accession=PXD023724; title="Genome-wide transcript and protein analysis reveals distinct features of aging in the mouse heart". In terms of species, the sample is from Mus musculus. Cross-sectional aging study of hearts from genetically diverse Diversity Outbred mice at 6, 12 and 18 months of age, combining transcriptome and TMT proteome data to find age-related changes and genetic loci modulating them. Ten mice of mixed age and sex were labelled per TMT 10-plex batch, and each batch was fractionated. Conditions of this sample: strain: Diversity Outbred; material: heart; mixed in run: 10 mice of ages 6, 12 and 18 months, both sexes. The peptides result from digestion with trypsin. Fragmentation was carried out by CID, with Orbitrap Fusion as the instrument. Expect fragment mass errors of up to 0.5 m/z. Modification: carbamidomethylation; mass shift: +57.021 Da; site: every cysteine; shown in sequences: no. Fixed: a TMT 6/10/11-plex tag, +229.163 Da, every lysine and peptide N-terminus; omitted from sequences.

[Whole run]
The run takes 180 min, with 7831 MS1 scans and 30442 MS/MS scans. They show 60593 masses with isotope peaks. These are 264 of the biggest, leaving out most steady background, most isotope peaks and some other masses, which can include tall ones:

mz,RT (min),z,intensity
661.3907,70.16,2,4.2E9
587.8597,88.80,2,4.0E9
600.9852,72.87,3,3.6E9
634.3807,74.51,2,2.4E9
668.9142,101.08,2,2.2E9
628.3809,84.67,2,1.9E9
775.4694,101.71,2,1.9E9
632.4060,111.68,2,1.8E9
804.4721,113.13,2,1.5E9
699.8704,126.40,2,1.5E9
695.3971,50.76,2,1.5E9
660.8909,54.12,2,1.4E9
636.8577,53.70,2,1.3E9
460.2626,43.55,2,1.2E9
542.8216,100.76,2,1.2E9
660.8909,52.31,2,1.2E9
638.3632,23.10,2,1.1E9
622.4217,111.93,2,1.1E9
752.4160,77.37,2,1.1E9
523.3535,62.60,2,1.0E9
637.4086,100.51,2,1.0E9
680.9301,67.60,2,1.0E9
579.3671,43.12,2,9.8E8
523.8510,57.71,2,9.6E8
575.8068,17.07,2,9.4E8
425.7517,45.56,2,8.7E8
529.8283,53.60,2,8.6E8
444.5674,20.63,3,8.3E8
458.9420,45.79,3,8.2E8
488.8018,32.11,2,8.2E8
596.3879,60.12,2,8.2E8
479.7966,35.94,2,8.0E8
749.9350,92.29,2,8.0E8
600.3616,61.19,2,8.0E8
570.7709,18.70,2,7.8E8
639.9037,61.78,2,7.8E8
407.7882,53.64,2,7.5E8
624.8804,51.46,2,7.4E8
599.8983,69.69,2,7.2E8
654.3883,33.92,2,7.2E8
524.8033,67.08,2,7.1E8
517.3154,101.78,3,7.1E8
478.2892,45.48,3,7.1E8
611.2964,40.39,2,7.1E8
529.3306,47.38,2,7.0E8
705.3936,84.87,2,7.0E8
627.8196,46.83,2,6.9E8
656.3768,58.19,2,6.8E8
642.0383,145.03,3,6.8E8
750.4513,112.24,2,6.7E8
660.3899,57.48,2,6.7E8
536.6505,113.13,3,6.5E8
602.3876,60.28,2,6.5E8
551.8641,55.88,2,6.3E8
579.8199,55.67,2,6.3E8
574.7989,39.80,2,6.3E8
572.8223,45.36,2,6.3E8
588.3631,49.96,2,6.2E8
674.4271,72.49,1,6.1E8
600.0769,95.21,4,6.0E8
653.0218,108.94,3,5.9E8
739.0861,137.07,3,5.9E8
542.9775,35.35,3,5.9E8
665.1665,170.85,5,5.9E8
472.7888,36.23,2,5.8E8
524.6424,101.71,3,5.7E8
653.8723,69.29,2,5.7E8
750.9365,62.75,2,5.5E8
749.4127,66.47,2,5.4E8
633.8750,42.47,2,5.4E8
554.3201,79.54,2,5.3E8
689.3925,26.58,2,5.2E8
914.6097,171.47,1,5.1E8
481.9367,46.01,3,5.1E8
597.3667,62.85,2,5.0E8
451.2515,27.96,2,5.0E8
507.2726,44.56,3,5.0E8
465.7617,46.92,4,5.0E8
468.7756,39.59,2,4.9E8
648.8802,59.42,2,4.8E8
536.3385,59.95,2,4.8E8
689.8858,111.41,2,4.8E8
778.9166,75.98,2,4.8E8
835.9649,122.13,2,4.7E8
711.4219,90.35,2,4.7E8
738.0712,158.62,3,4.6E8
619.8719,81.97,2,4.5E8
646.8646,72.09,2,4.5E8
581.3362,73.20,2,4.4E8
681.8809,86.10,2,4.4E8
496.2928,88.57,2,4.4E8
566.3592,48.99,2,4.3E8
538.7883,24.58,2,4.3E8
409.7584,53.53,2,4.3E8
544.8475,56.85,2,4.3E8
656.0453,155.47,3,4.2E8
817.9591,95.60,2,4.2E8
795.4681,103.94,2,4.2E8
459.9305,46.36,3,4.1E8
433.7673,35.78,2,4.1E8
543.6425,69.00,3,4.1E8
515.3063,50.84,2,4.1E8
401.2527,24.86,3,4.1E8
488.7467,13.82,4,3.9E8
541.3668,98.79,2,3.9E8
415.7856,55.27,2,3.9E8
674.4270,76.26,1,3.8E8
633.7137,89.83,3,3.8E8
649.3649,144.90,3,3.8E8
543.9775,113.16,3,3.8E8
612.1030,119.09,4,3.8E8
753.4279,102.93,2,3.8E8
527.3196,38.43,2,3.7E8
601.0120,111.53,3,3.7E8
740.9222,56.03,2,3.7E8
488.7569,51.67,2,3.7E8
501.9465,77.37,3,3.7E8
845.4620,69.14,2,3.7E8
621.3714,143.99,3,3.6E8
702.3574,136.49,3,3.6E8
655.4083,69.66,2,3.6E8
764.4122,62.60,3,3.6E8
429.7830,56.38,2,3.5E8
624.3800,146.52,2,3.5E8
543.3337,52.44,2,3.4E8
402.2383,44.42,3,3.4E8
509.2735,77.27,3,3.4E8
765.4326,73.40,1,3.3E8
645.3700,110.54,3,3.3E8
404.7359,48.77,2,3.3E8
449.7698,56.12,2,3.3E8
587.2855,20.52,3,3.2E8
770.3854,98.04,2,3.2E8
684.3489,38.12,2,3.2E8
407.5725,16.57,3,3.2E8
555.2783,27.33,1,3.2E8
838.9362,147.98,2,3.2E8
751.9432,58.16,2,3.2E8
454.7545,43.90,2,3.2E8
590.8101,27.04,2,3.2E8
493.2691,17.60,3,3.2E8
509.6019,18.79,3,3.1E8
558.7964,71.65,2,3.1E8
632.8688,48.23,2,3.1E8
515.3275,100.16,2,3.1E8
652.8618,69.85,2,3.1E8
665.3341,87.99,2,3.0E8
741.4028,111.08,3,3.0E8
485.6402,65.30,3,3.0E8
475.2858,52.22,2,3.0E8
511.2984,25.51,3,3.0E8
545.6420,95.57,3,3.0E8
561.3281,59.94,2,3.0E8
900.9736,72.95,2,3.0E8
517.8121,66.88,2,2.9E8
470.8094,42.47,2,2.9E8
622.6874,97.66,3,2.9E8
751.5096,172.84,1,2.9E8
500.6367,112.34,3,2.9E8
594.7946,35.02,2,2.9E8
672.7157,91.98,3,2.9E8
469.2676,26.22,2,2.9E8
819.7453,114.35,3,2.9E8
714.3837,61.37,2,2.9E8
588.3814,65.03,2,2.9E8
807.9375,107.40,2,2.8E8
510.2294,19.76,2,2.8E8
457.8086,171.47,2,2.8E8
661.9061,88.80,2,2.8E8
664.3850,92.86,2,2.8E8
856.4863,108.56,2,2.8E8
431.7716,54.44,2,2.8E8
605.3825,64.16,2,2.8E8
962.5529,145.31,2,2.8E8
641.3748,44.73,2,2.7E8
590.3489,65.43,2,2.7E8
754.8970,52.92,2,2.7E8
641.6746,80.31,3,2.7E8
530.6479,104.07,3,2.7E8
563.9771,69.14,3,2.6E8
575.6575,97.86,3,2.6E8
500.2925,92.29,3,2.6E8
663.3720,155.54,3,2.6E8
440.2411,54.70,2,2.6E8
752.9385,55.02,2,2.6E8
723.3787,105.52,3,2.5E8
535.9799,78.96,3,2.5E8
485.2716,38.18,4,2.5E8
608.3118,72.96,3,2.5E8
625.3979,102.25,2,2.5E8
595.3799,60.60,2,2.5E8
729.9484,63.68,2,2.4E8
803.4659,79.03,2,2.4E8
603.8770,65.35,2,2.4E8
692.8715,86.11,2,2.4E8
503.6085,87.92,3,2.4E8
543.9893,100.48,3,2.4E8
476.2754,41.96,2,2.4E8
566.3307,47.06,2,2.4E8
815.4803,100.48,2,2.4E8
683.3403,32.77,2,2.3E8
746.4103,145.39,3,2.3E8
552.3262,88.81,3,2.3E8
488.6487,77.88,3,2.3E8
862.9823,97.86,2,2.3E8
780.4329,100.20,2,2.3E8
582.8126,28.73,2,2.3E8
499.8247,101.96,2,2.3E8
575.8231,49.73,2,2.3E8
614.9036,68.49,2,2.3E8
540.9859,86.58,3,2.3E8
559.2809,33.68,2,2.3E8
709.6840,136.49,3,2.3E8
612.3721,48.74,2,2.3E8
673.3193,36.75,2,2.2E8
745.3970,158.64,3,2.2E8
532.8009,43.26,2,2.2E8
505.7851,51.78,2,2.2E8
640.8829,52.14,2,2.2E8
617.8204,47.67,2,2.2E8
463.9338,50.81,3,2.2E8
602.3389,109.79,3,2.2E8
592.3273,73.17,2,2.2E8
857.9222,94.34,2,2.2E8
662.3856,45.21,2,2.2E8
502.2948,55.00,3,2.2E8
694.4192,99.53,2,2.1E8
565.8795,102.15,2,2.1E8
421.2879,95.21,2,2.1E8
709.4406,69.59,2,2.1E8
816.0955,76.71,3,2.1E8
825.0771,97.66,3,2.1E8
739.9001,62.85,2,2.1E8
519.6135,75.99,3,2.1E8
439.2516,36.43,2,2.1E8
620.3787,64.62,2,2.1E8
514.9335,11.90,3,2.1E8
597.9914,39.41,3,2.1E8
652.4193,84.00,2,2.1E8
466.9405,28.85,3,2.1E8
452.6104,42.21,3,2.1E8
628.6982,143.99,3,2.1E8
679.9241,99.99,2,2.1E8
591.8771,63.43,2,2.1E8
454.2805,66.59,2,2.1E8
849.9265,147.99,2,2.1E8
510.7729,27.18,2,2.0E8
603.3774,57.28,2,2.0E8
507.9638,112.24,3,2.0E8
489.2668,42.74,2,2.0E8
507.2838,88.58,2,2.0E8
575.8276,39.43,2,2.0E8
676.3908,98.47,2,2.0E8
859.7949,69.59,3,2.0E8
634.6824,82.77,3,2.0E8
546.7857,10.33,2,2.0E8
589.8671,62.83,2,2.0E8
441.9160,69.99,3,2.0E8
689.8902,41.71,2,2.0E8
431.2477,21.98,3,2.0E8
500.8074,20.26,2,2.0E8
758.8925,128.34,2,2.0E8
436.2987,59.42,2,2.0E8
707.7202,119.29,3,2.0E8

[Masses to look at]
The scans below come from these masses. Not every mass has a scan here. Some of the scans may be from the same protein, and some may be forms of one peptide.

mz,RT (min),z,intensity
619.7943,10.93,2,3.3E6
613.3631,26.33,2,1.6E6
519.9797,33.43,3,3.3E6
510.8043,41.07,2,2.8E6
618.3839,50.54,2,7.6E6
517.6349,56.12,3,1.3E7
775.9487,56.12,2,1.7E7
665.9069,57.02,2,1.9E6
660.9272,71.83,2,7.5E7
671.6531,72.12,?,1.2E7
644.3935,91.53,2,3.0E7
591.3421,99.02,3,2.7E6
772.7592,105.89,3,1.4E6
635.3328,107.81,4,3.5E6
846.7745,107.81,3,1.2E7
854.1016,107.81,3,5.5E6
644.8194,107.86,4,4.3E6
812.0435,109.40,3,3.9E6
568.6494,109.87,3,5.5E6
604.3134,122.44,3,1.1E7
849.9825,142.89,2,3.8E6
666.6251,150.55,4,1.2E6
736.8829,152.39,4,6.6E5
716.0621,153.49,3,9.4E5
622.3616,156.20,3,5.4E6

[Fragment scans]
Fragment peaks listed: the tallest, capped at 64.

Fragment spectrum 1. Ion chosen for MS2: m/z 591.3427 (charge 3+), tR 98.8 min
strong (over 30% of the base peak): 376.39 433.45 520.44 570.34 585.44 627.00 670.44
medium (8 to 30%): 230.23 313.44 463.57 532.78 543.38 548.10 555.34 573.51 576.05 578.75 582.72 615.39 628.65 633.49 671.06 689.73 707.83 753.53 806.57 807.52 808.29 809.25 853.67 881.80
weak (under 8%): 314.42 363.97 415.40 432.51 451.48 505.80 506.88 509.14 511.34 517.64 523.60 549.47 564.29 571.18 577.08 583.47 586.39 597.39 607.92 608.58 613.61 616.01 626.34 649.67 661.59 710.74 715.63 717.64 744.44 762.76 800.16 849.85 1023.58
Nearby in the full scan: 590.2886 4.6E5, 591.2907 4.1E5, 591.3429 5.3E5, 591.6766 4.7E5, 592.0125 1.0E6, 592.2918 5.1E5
Identified fragments: 376.39 y1, 433.45 y2, 520.44 y3, 633.49 y4, 615.39 y9^2+, 543.38 b3, 753.53 b5, 570.34 b8^2+, 627.00 b9^2+, 670.44 b10^2+, 415.40 y2-H2O, 744.44 y5-H2O, 585.44 precursor-H2O^3+
Candidate: DVVPLQEELSGK
Certainty: secure
From: FYVE and coiled-coil domain-containing protein 1 (Fyco1, Q8VDC1)

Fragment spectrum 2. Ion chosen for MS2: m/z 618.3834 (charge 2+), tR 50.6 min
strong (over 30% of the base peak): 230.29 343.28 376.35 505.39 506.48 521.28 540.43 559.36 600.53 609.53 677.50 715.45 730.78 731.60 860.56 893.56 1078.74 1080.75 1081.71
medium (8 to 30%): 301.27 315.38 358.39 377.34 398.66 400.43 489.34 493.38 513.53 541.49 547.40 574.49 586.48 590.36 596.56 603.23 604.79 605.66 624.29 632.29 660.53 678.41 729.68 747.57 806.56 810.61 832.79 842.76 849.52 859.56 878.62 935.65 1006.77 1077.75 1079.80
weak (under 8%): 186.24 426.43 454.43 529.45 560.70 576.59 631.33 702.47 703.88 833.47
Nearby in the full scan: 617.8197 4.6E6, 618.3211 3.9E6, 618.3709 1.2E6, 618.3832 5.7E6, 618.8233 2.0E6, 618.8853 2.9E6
Identified fragments: 376.35 y1, 489.34 y2, 576.59 y3, 677.50 y4, 806.56 y5, 893.56 y6, 343.28 b1, 559.36 b3, 747.57 b5, 860.56 b6, 358.39 y1-H2O, 315.38 a1, 660.53 b4 or y4-NH3, 609.53 precursor-H2O^2+, 377.34 y1 isotope, 678.41 y4 isotope
Candidate: LSETSIK
Certainty: secure
From: LIM domain and actin-binding protein 1 (Lima1, Q9ERG0)

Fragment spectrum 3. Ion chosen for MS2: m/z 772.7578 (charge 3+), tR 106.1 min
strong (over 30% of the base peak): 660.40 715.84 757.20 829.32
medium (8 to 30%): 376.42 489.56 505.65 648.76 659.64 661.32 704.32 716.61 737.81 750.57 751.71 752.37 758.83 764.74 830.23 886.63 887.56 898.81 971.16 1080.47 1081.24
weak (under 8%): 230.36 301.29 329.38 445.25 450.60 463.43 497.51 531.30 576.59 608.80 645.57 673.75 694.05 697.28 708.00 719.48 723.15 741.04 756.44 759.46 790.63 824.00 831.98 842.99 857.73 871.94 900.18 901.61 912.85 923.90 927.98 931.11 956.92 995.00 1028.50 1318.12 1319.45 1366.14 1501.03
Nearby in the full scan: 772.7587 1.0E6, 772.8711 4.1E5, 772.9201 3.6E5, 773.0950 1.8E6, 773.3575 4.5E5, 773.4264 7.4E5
Identified fragments: 376.42 y1, 463.43 y2, 576.59 y3, 659.64 y9^2+, 715.84 y10^2+, 829.32 y12^2+, 329.38 b1, 660.40 b4, 757.20 b5, 971.16 b15^2+, 301.29 a1, 886.63 y13^2+ or b6, 661.32 b4 isotope
Candidate: VSEDPELPYMRPPLSK
Certainty: secure
From: Apoptosis-inducing factor 1, mitochondrial (Aifm1, Q9Z0X1)

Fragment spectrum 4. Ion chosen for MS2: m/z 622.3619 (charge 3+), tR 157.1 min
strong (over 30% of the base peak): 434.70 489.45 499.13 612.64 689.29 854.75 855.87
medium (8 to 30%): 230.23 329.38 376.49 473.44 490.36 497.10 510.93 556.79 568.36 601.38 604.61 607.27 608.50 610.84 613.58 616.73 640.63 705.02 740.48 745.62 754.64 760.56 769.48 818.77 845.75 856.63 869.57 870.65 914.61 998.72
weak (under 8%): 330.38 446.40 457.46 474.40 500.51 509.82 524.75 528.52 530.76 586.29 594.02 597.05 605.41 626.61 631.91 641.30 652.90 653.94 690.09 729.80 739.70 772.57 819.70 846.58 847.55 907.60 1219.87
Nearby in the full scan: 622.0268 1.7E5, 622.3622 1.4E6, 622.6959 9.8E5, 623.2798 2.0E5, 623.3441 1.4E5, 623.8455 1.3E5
Identified fragments: 376.49 y1, 489.45 y2, 626.61 y3, 754.64 y4, 499.13 y6^2+, 705.02 y10^2+, 329.38 b1, 457.46 b2, 740.48 b5, 869.57 b6, 998.72 b7, 556.79 b8^2+, 689.29 b10^2+, 745.62 b11^2+, 528.52 a3, 616.73 precursor-H2O^3+, 490.36 y2 isotope
Candidate: VQVALEELQDLK + a sodium ion in place of a proton (+21.982 Da) (site open)
Certainty: probable
From: Cytoplasmic dynein 1 heavy chain 1 (Dync1h1, Q9JHU4)

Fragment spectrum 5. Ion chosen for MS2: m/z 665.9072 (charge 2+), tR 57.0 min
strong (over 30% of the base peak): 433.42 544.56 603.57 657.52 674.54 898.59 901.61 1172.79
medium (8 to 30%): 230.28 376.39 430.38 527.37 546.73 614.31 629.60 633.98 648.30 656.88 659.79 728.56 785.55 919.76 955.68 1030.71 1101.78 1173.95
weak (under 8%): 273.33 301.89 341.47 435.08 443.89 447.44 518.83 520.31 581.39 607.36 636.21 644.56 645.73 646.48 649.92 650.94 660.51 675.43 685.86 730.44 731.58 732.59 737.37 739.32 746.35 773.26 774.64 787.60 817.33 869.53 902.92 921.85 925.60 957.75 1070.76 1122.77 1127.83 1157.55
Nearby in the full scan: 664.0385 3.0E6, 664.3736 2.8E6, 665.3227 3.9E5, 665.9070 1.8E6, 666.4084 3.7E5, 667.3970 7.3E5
Identified fragments: 376.39 y1, 433.42 y2, 603.57 y4, 674.54 y5, 787.60 y6, 901.61 y7, 1030.71 y8, 430.38 b2, 544.56 b3, 728.56 b5, 785.55 b6, 898.59 b7, 955.68 b8, 527.37 b3-NH3, 273.33 a1, 656.88 precursor-H2O^2+, 675.43 y5 isotope
Candidate: AENIAGIGK
Certainty: secure
From: Titin (Ttn, A2ASS6)

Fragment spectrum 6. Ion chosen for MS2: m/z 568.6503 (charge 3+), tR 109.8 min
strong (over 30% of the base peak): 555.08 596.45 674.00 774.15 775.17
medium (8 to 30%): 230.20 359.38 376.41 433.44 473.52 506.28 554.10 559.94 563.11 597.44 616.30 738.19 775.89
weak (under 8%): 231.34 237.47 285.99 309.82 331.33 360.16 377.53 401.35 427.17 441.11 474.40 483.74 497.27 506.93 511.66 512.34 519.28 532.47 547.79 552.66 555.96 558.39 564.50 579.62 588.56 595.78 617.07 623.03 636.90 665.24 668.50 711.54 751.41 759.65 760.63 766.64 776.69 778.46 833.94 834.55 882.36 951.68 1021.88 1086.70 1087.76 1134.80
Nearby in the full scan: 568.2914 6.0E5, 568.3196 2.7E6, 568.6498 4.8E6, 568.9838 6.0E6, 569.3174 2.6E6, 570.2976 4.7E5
Identified fragments: 376.41 y1, 433.44 y2, 596.45 y3, 473.52 y6^2+, 506.28 b2, 759.65 b5, 555.08 b8^2+, 331.33 a1, 359.38 b1 or y1-NH3, 377.53 y1 isotope, 597.44 y3 isotope
Candidate: EFGPVVIDYGK with a sodium ion in place of a proton (+21.982 Da) (unlocalised)
Certainty: probable
From: Cytoplasmic dynein 1 heavy chain 1 (Dync1h1, Q9JHU4)

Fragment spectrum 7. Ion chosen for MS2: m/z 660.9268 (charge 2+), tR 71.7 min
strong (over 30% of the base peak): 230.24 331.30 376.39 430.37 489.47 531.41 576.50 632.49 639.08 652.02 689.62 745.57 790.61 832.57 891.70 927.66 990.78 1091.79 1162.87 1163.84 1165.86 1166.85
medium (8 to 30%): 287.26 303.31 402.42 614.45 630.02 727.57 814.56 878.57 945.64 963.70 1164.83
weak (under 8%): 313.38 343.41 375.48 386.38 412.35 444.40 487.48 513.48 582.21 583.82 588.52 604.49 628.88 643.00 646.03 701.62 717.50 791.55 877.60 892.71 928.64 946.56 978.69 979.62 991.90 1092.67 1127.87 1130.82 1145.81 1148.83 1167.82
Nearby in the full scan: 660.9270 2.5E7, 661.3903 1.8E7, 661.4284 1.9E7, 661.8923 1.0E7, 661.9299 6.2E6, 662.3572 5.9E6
Identified fragments: 376.39 y1, 489.47 y2, 576.50 y3, 689.62 y4, 790.61 y5, 891.70 y6, 990.78 y7, 331.30 b1, 430.37 b2, 531.41 b3, 632.49 b4, 745.57 b5, 832.57 b6, 945.64 b7, 412.35 b2-H2O, 513.48 b3-H2O, 614.45 b4-H2O, 727.57 b5-H2O, 814.56 b6-H2O, 927.66 b7-H2O, 303.31 a1, 402.42 a2, 604.49 a4, 652.02 precursor-H2O^2+, 791.55 y5 isotope, 892.71 y6 isotope, 928.64 b7-H2O isotope, 946.56 b7 isotope, 991.90 y7 isotope
Candidate: TVTTLSIK
Certainty: secure
From: Titin (Ttn, A2ASS6)

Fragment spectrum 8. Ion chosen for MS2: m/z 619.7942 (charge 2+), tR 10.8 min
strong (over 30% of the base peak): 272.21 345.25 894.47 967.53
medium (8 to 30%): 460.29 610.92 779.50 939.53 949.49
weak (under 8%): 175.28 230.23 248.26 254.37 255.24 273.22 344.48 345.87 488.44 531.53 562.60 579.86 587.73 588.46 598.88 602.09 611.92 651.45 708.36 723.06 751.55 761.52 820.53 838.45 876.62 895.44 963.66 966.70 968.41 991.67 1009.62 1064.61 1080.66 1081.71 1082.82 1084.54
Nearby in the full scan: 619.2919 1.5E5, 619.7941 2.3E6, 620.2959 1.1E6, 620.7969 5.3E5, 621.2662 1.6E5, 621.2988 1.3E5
Identified fragments: 272.21 y2, 779.50 y7, 894.47 y8, 345.25 b1, 460.29 b2, 588.46 b4, 751.55 b5, 838.45 b6, 967.53 b7, 255.24 y2-NH3, 949.49 b7-H2O, 939.53 a7, 610.92 precursor-H2O^2+, 895.44 y8 isotope, 968.41 b7 isotope
Candidate: N[Deamidated]DAGYSEPR
Certainty: secure
From: Titin (Ttn, A2ASS6)

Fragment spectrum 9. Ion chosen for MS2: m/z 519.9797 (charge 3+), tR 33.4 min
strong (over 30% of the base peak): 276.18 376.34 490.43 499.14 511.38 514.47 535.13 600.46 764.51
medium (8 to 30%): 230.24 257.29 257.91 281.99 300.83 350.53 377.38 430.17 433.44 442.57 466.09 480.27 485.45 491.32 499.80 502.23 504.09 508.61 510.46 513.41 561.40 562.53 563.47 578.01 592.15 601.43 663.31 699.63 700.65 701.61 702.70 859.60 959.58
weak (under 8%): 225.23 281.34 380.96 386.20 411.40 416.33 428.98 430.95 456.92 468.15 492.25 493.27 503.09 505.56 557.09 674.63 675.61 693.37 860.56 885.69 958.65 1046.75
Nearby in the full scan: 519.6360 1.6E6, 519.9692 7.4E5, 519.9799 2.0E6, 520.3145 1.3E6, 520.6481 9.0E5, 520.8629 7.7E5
Identified fragments: 376.34 y1, 513.41 y2, 257.29 y2^2+, 600.46 y3, 300.83 y3^2+, 699.63 y4, 350.53 y4^2+, 885.69 y6, 386.20 b1, 380.96 b4^2+, 859.60 b5, 430.17 b5^2+, 958.65 b6, 480.27 b6^2+, 592.15 b8^2+, 578.01 y8-H2O^2+, 377.38 y1 isotope, 601.43 y3 isotope, 860.56 b5 isotope
Candidate: RTWSVVSHK
Certainty: secure
From: Titin (Ttn, A2ASS6)

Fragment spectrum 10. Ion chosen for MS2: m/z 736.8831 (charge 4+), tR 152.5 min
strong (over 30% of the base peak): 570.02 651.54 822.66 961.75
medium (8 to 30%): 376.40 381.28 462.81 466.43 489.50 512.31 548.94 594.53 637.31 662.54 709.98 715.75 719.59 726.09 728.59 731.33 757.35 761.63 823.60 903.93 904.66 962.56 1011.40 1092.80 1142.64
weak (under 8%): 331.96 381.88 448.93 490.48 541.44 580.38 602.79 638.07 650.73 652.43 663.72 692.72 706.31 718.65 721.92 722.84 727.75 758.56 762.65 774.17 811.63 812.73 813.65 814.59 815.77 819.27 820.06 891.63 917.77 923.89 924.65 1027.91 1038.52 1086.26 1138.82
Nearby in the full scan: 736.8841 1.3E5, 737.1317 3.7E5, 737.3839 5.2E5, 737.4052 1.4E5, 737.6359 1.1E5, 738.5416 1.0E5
Identified fragments: no assignments
Candidate: unassigned

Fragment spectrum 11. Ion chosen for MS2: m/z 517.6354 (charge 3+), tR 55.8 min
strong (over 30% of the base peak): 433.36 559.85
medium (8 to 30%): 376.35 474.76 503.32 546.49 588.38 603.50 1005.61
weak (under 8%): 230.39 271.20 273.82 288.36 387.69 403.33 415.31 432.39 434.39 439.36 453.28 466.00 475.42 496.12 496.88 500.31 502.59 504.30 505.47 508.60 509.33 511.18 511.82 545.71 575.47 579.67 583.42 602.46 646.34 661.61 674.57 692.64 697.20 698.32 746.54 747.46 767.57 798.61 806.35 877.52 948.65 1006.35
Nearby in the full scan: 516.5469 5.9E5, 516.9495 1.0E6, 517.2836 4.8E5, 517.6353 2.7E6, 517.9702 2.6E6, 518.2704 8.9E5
Identified fragments: 376.35 y1, 433.36 y2, 546.49 y3, 603.50 y4, 674.57 y5, 877.52 b6, 439.36 b6^2+, 948.65 b7, 474.76 b7^2+, 1005.61 b8, 503.32 b8^2+, 559.85 b9^2+, 588.38 b10^2+, 415.31 y2-H2O, 511.82 precursor-H2O^3+, 434.39 y2 isotope
Candidate: VYAENAAGIGK
Certainty: secure
From: Titin (Ttn, A2ASS6)

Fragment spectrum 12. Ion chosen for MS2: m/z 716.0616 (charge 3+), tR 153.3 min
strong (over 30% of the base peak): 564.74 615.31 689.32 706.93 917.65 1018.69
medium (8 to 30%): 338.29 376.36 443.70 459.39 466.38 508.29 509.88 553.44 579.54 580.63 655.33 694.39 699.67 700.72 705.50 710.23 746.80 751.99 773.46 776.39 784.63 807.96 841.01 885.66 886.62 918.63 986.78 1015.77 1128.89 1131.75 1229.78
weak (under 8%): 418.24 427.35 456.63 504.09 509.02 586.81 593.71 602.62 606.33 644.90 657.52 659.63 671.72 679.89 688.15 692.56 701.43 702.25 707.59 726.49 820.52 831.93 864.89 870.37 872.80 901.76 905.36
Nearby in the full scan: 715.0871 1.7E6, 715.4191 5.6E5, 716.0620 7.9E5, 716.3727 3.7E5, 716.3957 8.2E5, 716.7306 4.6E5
Identified fragments: 338.29 y2, 466.38 y3, 579.54 y4, 692.56 y5, 820.52 y6, 917.65 y7, 459.39 y7^2+, 1018.69 y8, 509.88 y8^2+, 1131.75 y9, 773.46 b5, 886.62 b6, 1015.77 b7, 564.74 b8^2+, 1229.78 b9, 615.31 b9^2+, 784.63 b12^2+, 841.01 b13^2+, 905.36 b14^2+, 986.78 b15^2+, 885.66 y15-H2O^2+, 710.23 precursor-H2O^3+, 918.63 y7 isotope
Candidate: ESPMVLELTPQIIQYR
Certainty: secure
From: Transcription termination factor 2, mitochondrial (Mterf2, Q8BKY8)

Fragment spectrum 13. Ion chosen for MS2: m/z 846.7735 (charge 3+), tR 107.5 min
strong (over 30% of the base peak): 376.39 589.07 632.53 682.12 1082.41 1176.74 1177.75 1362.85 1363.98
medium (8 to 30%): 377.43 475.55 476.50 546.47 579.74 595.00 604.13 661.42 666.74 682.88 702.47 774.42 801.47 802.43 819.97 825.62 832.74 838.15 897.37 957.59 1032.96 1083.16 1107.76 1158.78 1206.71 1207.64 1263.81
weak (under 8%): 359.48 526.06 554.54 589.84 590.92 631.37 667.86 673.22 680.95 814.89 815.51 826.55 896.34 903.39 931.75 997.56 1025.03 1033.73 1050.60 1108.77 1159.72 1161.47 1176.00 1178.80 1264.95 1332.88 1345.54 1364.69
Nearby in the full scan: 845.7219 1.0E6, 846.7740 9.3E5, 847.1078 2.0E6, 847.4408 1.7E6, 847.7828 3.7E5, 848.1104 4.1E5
Identified fragments: 376.39 y1, 475.55 y2, 546.47 y3, 661.42 y4, 1176.74 y9, 589.07 y9^2+, 1332.88 y11, 774.42 b5, 903.39 b6, 1050.60 b7, 1107.76 b8, 1206.71 b9, 604.13 b9^2+, 1263.81 b10, 632.53 b10^2+, 1362.85 b11, 682.12 b11^2+, 1032.96 b18^2+, 1082.41 b19^2+, 1158.78 y9-H2O, 377.43 y1 isotope, 1108.77 b8 isotope, 1177.75 y9 isotope, 1207.64 b9 isotope, 1264.95 b10 isotope, 1363.98 b11 isotope
Candidate: VMAENEFGVGVPTETSDAVK
Certainty: secure
From: Titin (Ttn, A2ASS6)

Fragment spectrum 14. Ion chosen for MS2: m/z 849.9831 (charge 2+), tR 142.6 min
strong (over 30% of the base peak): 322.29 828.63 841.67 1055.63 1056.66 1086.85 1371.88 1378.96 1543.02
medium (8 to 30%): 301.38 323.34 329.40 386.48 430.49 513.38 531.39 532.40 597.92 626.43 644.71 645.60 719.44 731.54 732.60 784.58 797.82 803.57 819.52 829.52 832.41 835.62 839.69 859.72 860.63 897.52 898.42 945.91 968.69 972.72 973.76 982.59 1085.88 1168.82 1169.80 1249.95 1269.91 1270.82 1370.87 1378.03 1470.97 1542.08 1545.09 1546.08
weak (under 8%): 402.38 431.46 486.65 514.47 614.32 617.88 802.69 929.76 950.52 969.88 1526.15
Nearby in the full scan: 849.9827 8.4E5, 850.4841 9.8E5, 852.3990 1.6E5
Identified fragments: 322.29 y2, 614.32 y4, 897.52 y7, 968.69 y8, 1055.63 y9, 1168.82 y10, 1269.91 y11, 1370.87 y12, 329.40 b1, 430.49 b2, 531.39 b3, 644.71 b4, 731.54 b5, 802.69 b6, 859.72 b7, 972.72 b8, 1085.88 b9, 1378.03 b11, 950.52 y8-H2O, 513.38 b3-H2O, 626.43 b4-H2O, 784.58 b6-H2O, 301.38 a1, 402.38 a2, 431.46 b2 isotope, 645.60 b4 isotope, 732.60 b5 isotope, 969.88 y8 isotope
Candidate: VTTISAGLIYEFR
Certainty: secure
From: Titin (Ttn, A2ASS6)

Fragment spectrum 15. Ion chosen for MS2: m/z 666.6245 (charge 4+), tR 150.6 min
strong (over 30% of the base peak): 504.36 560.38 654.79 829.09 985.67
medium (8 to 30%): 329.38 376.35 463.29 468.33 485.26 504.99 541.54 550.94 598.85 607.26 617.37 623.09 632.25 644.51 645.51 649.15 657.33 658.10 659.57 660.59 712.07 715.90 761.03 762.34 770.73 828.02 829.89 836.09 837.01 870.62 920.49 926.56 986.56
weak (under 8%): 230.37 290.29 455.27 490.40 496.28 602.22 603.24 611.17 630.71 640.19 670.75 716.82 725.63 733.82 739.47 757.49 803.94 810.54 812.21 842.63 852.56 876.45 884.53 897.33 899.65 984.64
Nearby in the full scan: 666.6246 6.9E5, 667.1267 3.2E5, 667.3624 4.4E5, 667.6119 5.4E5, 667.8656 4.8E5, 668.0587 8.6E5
Relative to scan 3, the neutral mass is about 347.22 Da heavier. The peaks in common include scan 3's b1, y1, y2, y9^2+ and y10^2+.
Identified fragments: 376.35 y1, 463.29 y2, 770.73 y5, 926.56 y6, 611.17 y8^2+, 659.57 y9^2+, 715.90 y10^2+, 560.38 y12^3+, 598.85 y13^3+, 329.38 b1, 654.79 b4, 870.62 b6, 985.67 b7, 617.37 b9^2+, 803.94 b12^2+, 852.56 b6-H2O, 842.63 a6, 986.56 b7 isotope
Candidate: VLIVSEDPELPYMRPPLSK with a sodium ion in place of a proton (+21.982 Da); the site is not settled
Certainty: probable
From: Apoptosis-inducing factor 1, mitochondrial (Aifm1, Q9Z0X1)

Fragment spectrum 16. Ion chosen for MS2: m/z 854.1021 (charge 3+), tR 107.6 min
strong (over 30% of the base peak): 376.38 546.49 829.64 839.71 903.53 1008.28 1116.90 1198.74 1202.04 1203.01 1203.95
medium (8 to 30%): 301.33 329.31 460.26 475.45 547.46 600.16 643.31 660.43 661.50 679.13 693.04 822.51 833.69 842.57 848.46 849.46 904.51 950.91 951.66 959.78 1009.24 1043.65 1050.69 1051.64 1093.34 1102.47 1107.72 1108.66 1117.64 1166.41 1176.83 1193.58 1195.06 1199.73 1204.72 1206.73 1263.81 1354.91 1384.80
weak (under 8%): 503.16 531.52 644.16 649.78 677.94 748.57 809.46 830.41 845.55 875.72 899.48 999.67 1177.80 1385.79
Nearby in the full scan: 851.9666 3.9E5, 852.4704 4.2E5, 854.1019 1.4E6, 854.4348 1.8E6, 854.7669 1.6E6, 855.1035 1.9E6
Against scan 13, the neutral mass is about 21.99 Da heavier. Recurring here: scan 13's b6, b7, b9, b10, y1, y2, y3 and y4. Shifted by that mass, divided by the ion's charge: that scan's b18^2+ to 1043.65, b19^2+ to 1093.34, y9 to 1198.74, y9^2+ to 600.16, y11 to 1354.91.
Identified fragments: 376.38 y1, 475.45 y2, 546.49 y3, 661.50 y4, 748.57 y5, 1198.74 y9, 600.16 y9^2+, 649.78 y10^2+, 1354.91 y11, 677.94 y11^2+, 829.64 y14^2+, 1116.90 y19^2+, 329.31 b1, 460.26 b2, 531.52 b3, 660.43 b4, 903.53 b6, 1050.69 b7, 1206.73 b9, 1263.81 b10, 1008.28 b17^2+, 1043.65 b18^2+, 1093.34 b19^2+, 301.33 a1, 950.91 b16^2+ or y16^2+, 1107.72 b8 or y19-H2O^2+, 848.46 precursor-H2O^3+, 547.46 y3 isotope, 904.51 b6 isotope, 1199.73 y9 isotope
Candidate: VMAENEFGVGVPTETSDAVK and a sodium ion in place of a proton (+21.982 Da), position not fixed by the fragments
Certainty: probable
From: Titin (Ttn, A2ASS6)

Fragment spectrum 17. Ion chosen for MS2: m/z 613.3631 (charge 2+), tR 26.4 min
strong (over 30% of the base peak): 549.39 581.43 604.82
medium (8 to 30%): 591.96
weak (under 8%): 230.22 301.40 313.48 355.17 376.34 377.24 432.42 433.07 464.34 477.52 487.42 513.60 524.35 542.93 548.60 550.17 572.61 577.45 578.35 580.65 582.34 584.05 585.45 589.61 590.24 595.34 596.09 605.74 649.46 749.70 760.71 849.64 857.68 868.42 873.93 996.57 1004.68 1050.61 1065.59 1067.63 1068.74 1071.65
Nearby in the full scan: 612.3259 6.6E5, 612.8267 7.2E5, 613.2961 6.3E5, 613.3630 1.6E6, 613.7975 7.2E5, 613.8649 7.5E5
Identified fragments: 376.34 y1, 649.46 y4, 377.24 b1, 577.45 b3, 549.39 a3, 604.82 precursor-H2O^2+
Candidate: M[Oxidation]SIATTK
Certainty: secure
From: Titin (Ttn, A2ASS6)

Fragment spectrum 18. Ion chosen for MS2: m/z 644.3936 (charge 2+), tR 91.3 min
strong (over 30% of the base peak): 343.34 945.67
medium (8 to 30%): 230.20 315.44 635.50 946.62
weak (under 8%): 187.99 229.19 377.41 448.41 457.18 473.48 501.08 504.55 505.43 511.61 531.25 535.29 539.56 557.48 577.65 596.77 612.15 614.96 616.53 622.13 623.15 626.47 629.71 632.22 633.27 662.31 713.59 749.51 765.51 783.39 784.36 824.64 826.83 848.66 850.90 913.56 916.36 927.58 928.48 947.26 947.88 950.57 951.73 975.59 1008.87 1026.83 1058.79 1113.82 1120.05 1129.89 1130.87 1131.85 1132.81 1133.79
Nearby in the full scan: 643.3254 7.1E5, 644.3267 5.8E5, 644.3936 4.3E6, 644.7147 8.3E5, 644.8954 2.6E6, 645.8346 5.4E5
Identified fragments: 662.31 y6, 749.51 y7, 945.67 y9, 473.48 y9^2+, 343.34 b1, 626.47 b4, 713.59 b5, 1113.82 b9, 927.58 y9-H2O, 1008.87 b8-H2O, 315.44 a1, 635.50 precursor-H2O^2+, 928.48 y9-H2O isotope, 946.62 y9 isotope
Candidate: LPVSSLSISR
Certainty: secure
From: Small ribosomal subunit protein mS27 (Mrps27, Q8BK72)

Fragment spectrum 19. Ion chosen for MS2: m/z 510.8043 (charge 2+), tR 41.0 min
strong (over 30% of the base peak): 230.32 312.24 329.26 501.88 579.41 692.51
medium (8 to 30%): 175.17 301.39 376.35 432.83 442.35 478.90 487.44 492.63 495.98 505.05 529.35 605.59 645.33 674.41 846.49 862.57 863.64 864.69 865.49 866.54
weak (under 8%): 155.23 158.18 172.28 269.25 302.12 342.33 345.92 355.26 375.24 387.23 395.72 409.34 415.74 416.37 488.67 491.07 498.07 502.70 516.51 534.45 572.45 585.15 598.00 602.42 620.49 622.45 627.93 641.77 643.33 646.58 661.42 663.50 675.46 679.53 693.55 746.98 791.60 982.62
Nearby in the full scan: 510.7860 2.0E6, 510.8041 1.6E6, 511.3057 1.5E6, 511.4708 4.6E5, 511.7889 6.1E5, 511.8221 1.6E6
Identified fragments: 175.17 y1, 442.35 y4, 529.35 y5, 579.41 b3, 846.49 b6, 158.18 y1-NH3, 312.24 y3-NH3, 301.39 a1, 329.26 y3 or b1, 674.41 y6-H2O or b4-H2O, 692.51 y6 or b4, 501.88 precursor-H2O^2+
Candidate: VYSIPGR
Certainty: probable
Could also be: VYSLPGR (outside chance)
The I/L forms fit the peaks equally well.
From: Elongation factor Tu, mitochondrial (Tufm, Q8BFR5) (or a close relative)

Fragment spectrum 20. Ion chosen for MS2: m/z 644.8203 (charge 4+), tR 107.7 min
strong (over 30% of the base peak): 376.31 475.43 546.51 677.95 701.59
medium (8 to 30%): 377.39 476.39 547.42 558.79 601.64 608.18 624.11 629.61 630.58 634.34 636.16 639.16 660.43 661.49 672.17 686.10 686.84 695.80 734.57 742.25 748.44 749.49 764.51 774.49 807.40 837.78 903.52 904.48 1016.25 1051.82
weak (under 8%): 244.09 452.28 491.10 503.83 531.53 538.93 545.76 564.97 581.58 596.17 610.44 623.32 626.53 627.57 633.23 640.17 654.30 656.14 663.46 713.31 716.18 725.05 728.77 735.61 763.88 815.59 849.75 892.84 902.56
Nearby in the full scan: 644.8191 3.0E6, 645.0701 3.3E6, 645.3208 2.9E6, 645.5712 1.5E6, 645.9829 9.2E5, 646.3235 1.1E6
Compared with scan 13, this peptide measures about 37.95 Da heavier. The peaks in common include scan 13's b5, b6, y1, y2, y3 and y4. Moved by the same mass, divided by the ion's charge: that scan's b18^2+ to 1051.82.
Identified fragments: 376.31 y1, 475.43 y2, 546.51 y3, 661.49 y4, 748.44 y5, 686.10 y11^2+, 763.88 y13^2+, 837.78 y14^2+, 531.53 b3, 660.43 b4, 774.49 b5, 903.52 b6, 1016.25 b17^2+, 1051.82 b18^2+, 377.39 y1 isotope, 476.39 y2 isotope, 547.42 y3 isotope, 904.48 b6 isotope
Candidate: VMAENEFGVGVPTETSDAVK plus a calcium ion in place of two protons (+37.947 Da), site not determined
Certainty: probable
From: Titin (Ttn, A2ASS6)

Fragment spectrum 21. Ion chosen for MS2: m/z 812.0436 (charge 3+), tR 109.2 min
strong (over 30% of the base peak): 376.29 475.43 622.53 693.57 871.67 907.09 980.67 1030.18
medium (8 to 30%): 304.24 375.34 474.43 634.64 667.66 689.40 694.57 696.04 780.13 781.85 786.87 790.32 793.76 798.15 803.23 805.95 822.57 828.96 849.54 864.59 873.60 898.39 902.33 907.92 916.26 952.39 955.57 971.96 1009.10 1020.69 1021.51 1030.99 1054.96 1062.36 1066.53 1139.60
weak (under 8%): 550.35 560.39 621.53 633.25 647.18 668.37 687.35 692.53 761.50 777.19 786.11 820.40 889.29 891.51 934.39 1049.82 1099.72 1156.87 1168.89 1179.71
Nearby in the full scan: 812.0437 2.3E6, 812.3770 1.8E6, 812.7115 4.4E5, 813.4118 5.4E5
Identified fragments: no assignments
Candidate: unassigned

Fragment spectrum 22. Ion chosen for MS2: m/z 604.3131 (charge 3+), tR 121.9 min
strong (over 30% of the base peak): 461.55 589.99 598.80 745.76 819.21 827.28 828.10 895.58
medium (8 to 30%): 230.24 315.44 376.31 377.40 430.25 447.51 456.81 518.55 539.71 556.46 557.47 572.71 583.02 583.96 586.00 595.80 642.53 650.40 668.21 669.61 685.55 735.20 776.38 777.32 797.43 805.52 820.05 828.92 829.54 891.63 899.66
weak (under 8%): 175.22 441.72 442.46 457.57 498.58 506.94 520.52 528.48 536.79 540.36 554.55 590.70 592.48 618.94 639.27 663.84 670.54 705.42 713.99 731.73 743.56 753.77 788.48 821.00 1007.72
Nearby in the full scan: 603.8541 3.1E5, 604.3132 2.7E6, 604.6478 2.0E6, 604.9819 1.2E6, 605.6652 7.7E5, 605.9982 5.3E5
Identified fragments: no assignments
Candidate: unknown

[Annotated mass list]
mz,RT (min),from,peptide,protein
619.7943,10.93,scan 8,N[Deamidated]DAGYSEPR,Ttn
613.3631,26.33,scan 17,M[Oxidation]SIATTK,Ttn
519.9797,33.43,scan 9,RTWSVVSHK,Ttn
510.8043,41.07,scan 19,VYSIPGR,Tufm (or a close relative)
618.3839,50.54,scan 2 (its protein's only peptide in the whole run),LSETSIK,Lima1 (rests on one peptide)
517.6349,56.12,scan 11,VYAENAAGIGK,Ttn
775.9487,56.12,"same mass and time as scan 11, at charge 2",VYAENAAGIGK,Ttn
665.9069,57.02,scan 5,AENIAGIGK,Ttn
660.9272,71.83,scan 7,TVTTLSIK,Ttn
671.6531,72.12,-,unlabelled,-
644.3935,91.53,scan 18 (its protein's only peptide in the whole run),LPVSSLSISR,Mrps27 (rests on one peptide)
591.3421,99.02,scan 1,DVVPLQEELSGK,Fyco1
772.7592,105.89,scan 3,VSEDPELPYMRPPLSK,Aifm1
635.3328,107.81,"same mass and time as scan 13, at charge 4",VMAENEFGVGVPTETSDAVK,Ttn
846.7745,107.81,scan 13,VMAENEFGVGVPTETSDAVK,Ttn
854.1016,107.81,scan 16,"VMAENEFGVGVPTETSDAVK, carrying a sodium ion in place of a proton (+21.982 Da) at an undetermined site",Ttn
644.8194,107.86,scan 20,VMAENEFGVGVPTETSDAVK with a calcium ion in place of two protons (+37.947 Da); the site is not settled,Ttn
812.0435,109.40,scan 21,unlabelled,-
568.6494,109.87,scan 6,"EFGPVVIDYGK plus a sodium ion in place of a proton (+21.982 Da), site not determined",Dync1h1
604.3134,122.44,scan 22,unlabelled,-
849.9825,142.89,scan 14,VTTISAGLIYEFR,Ttn
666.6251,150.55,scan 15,"VLIVSEDPELPYMRPPLSK and a sodium ion in place of a proton (+21.982 Da), position not fixed by the fragments",Aifm1
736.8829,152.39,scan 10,unlabelled,-
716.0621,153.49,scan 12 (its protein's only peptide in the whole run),ESPMVLELTPQIIQYR,Mterf2 (rests on one peptide)
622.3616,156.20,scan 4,VQVALEELQDLK with a sodium ion in place of a proton (+21.982 Da); the site is not settled,Dync1h1

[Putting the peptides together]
- Scans 3 and 15: 2 peptides of Apoptosis-inducing factor 1, mitochondrial (Aifm1, Q9Z0X1). These scans cover residues 158-176 of its 612 residues.
- Scans 4 and 6: 2 peptides of Cytoplasmic dynein 1 heavy chain 1 (Dync1h1, Q9JHU4). These scans cover residues 1099-1109 and 1317-1328 of its 4644 residues.
- Scans 5, 7, 8, 9, 11, 13, 14, 16, 17 and 20: 8 peptides of Titin (Ttn, A2ASS6). These scans cover residues 25978-25997, 27237-27244, 27452-27460, 28520-28543, 29199-29207, 30411-30419 and 30483-30489 of its 35213 residues.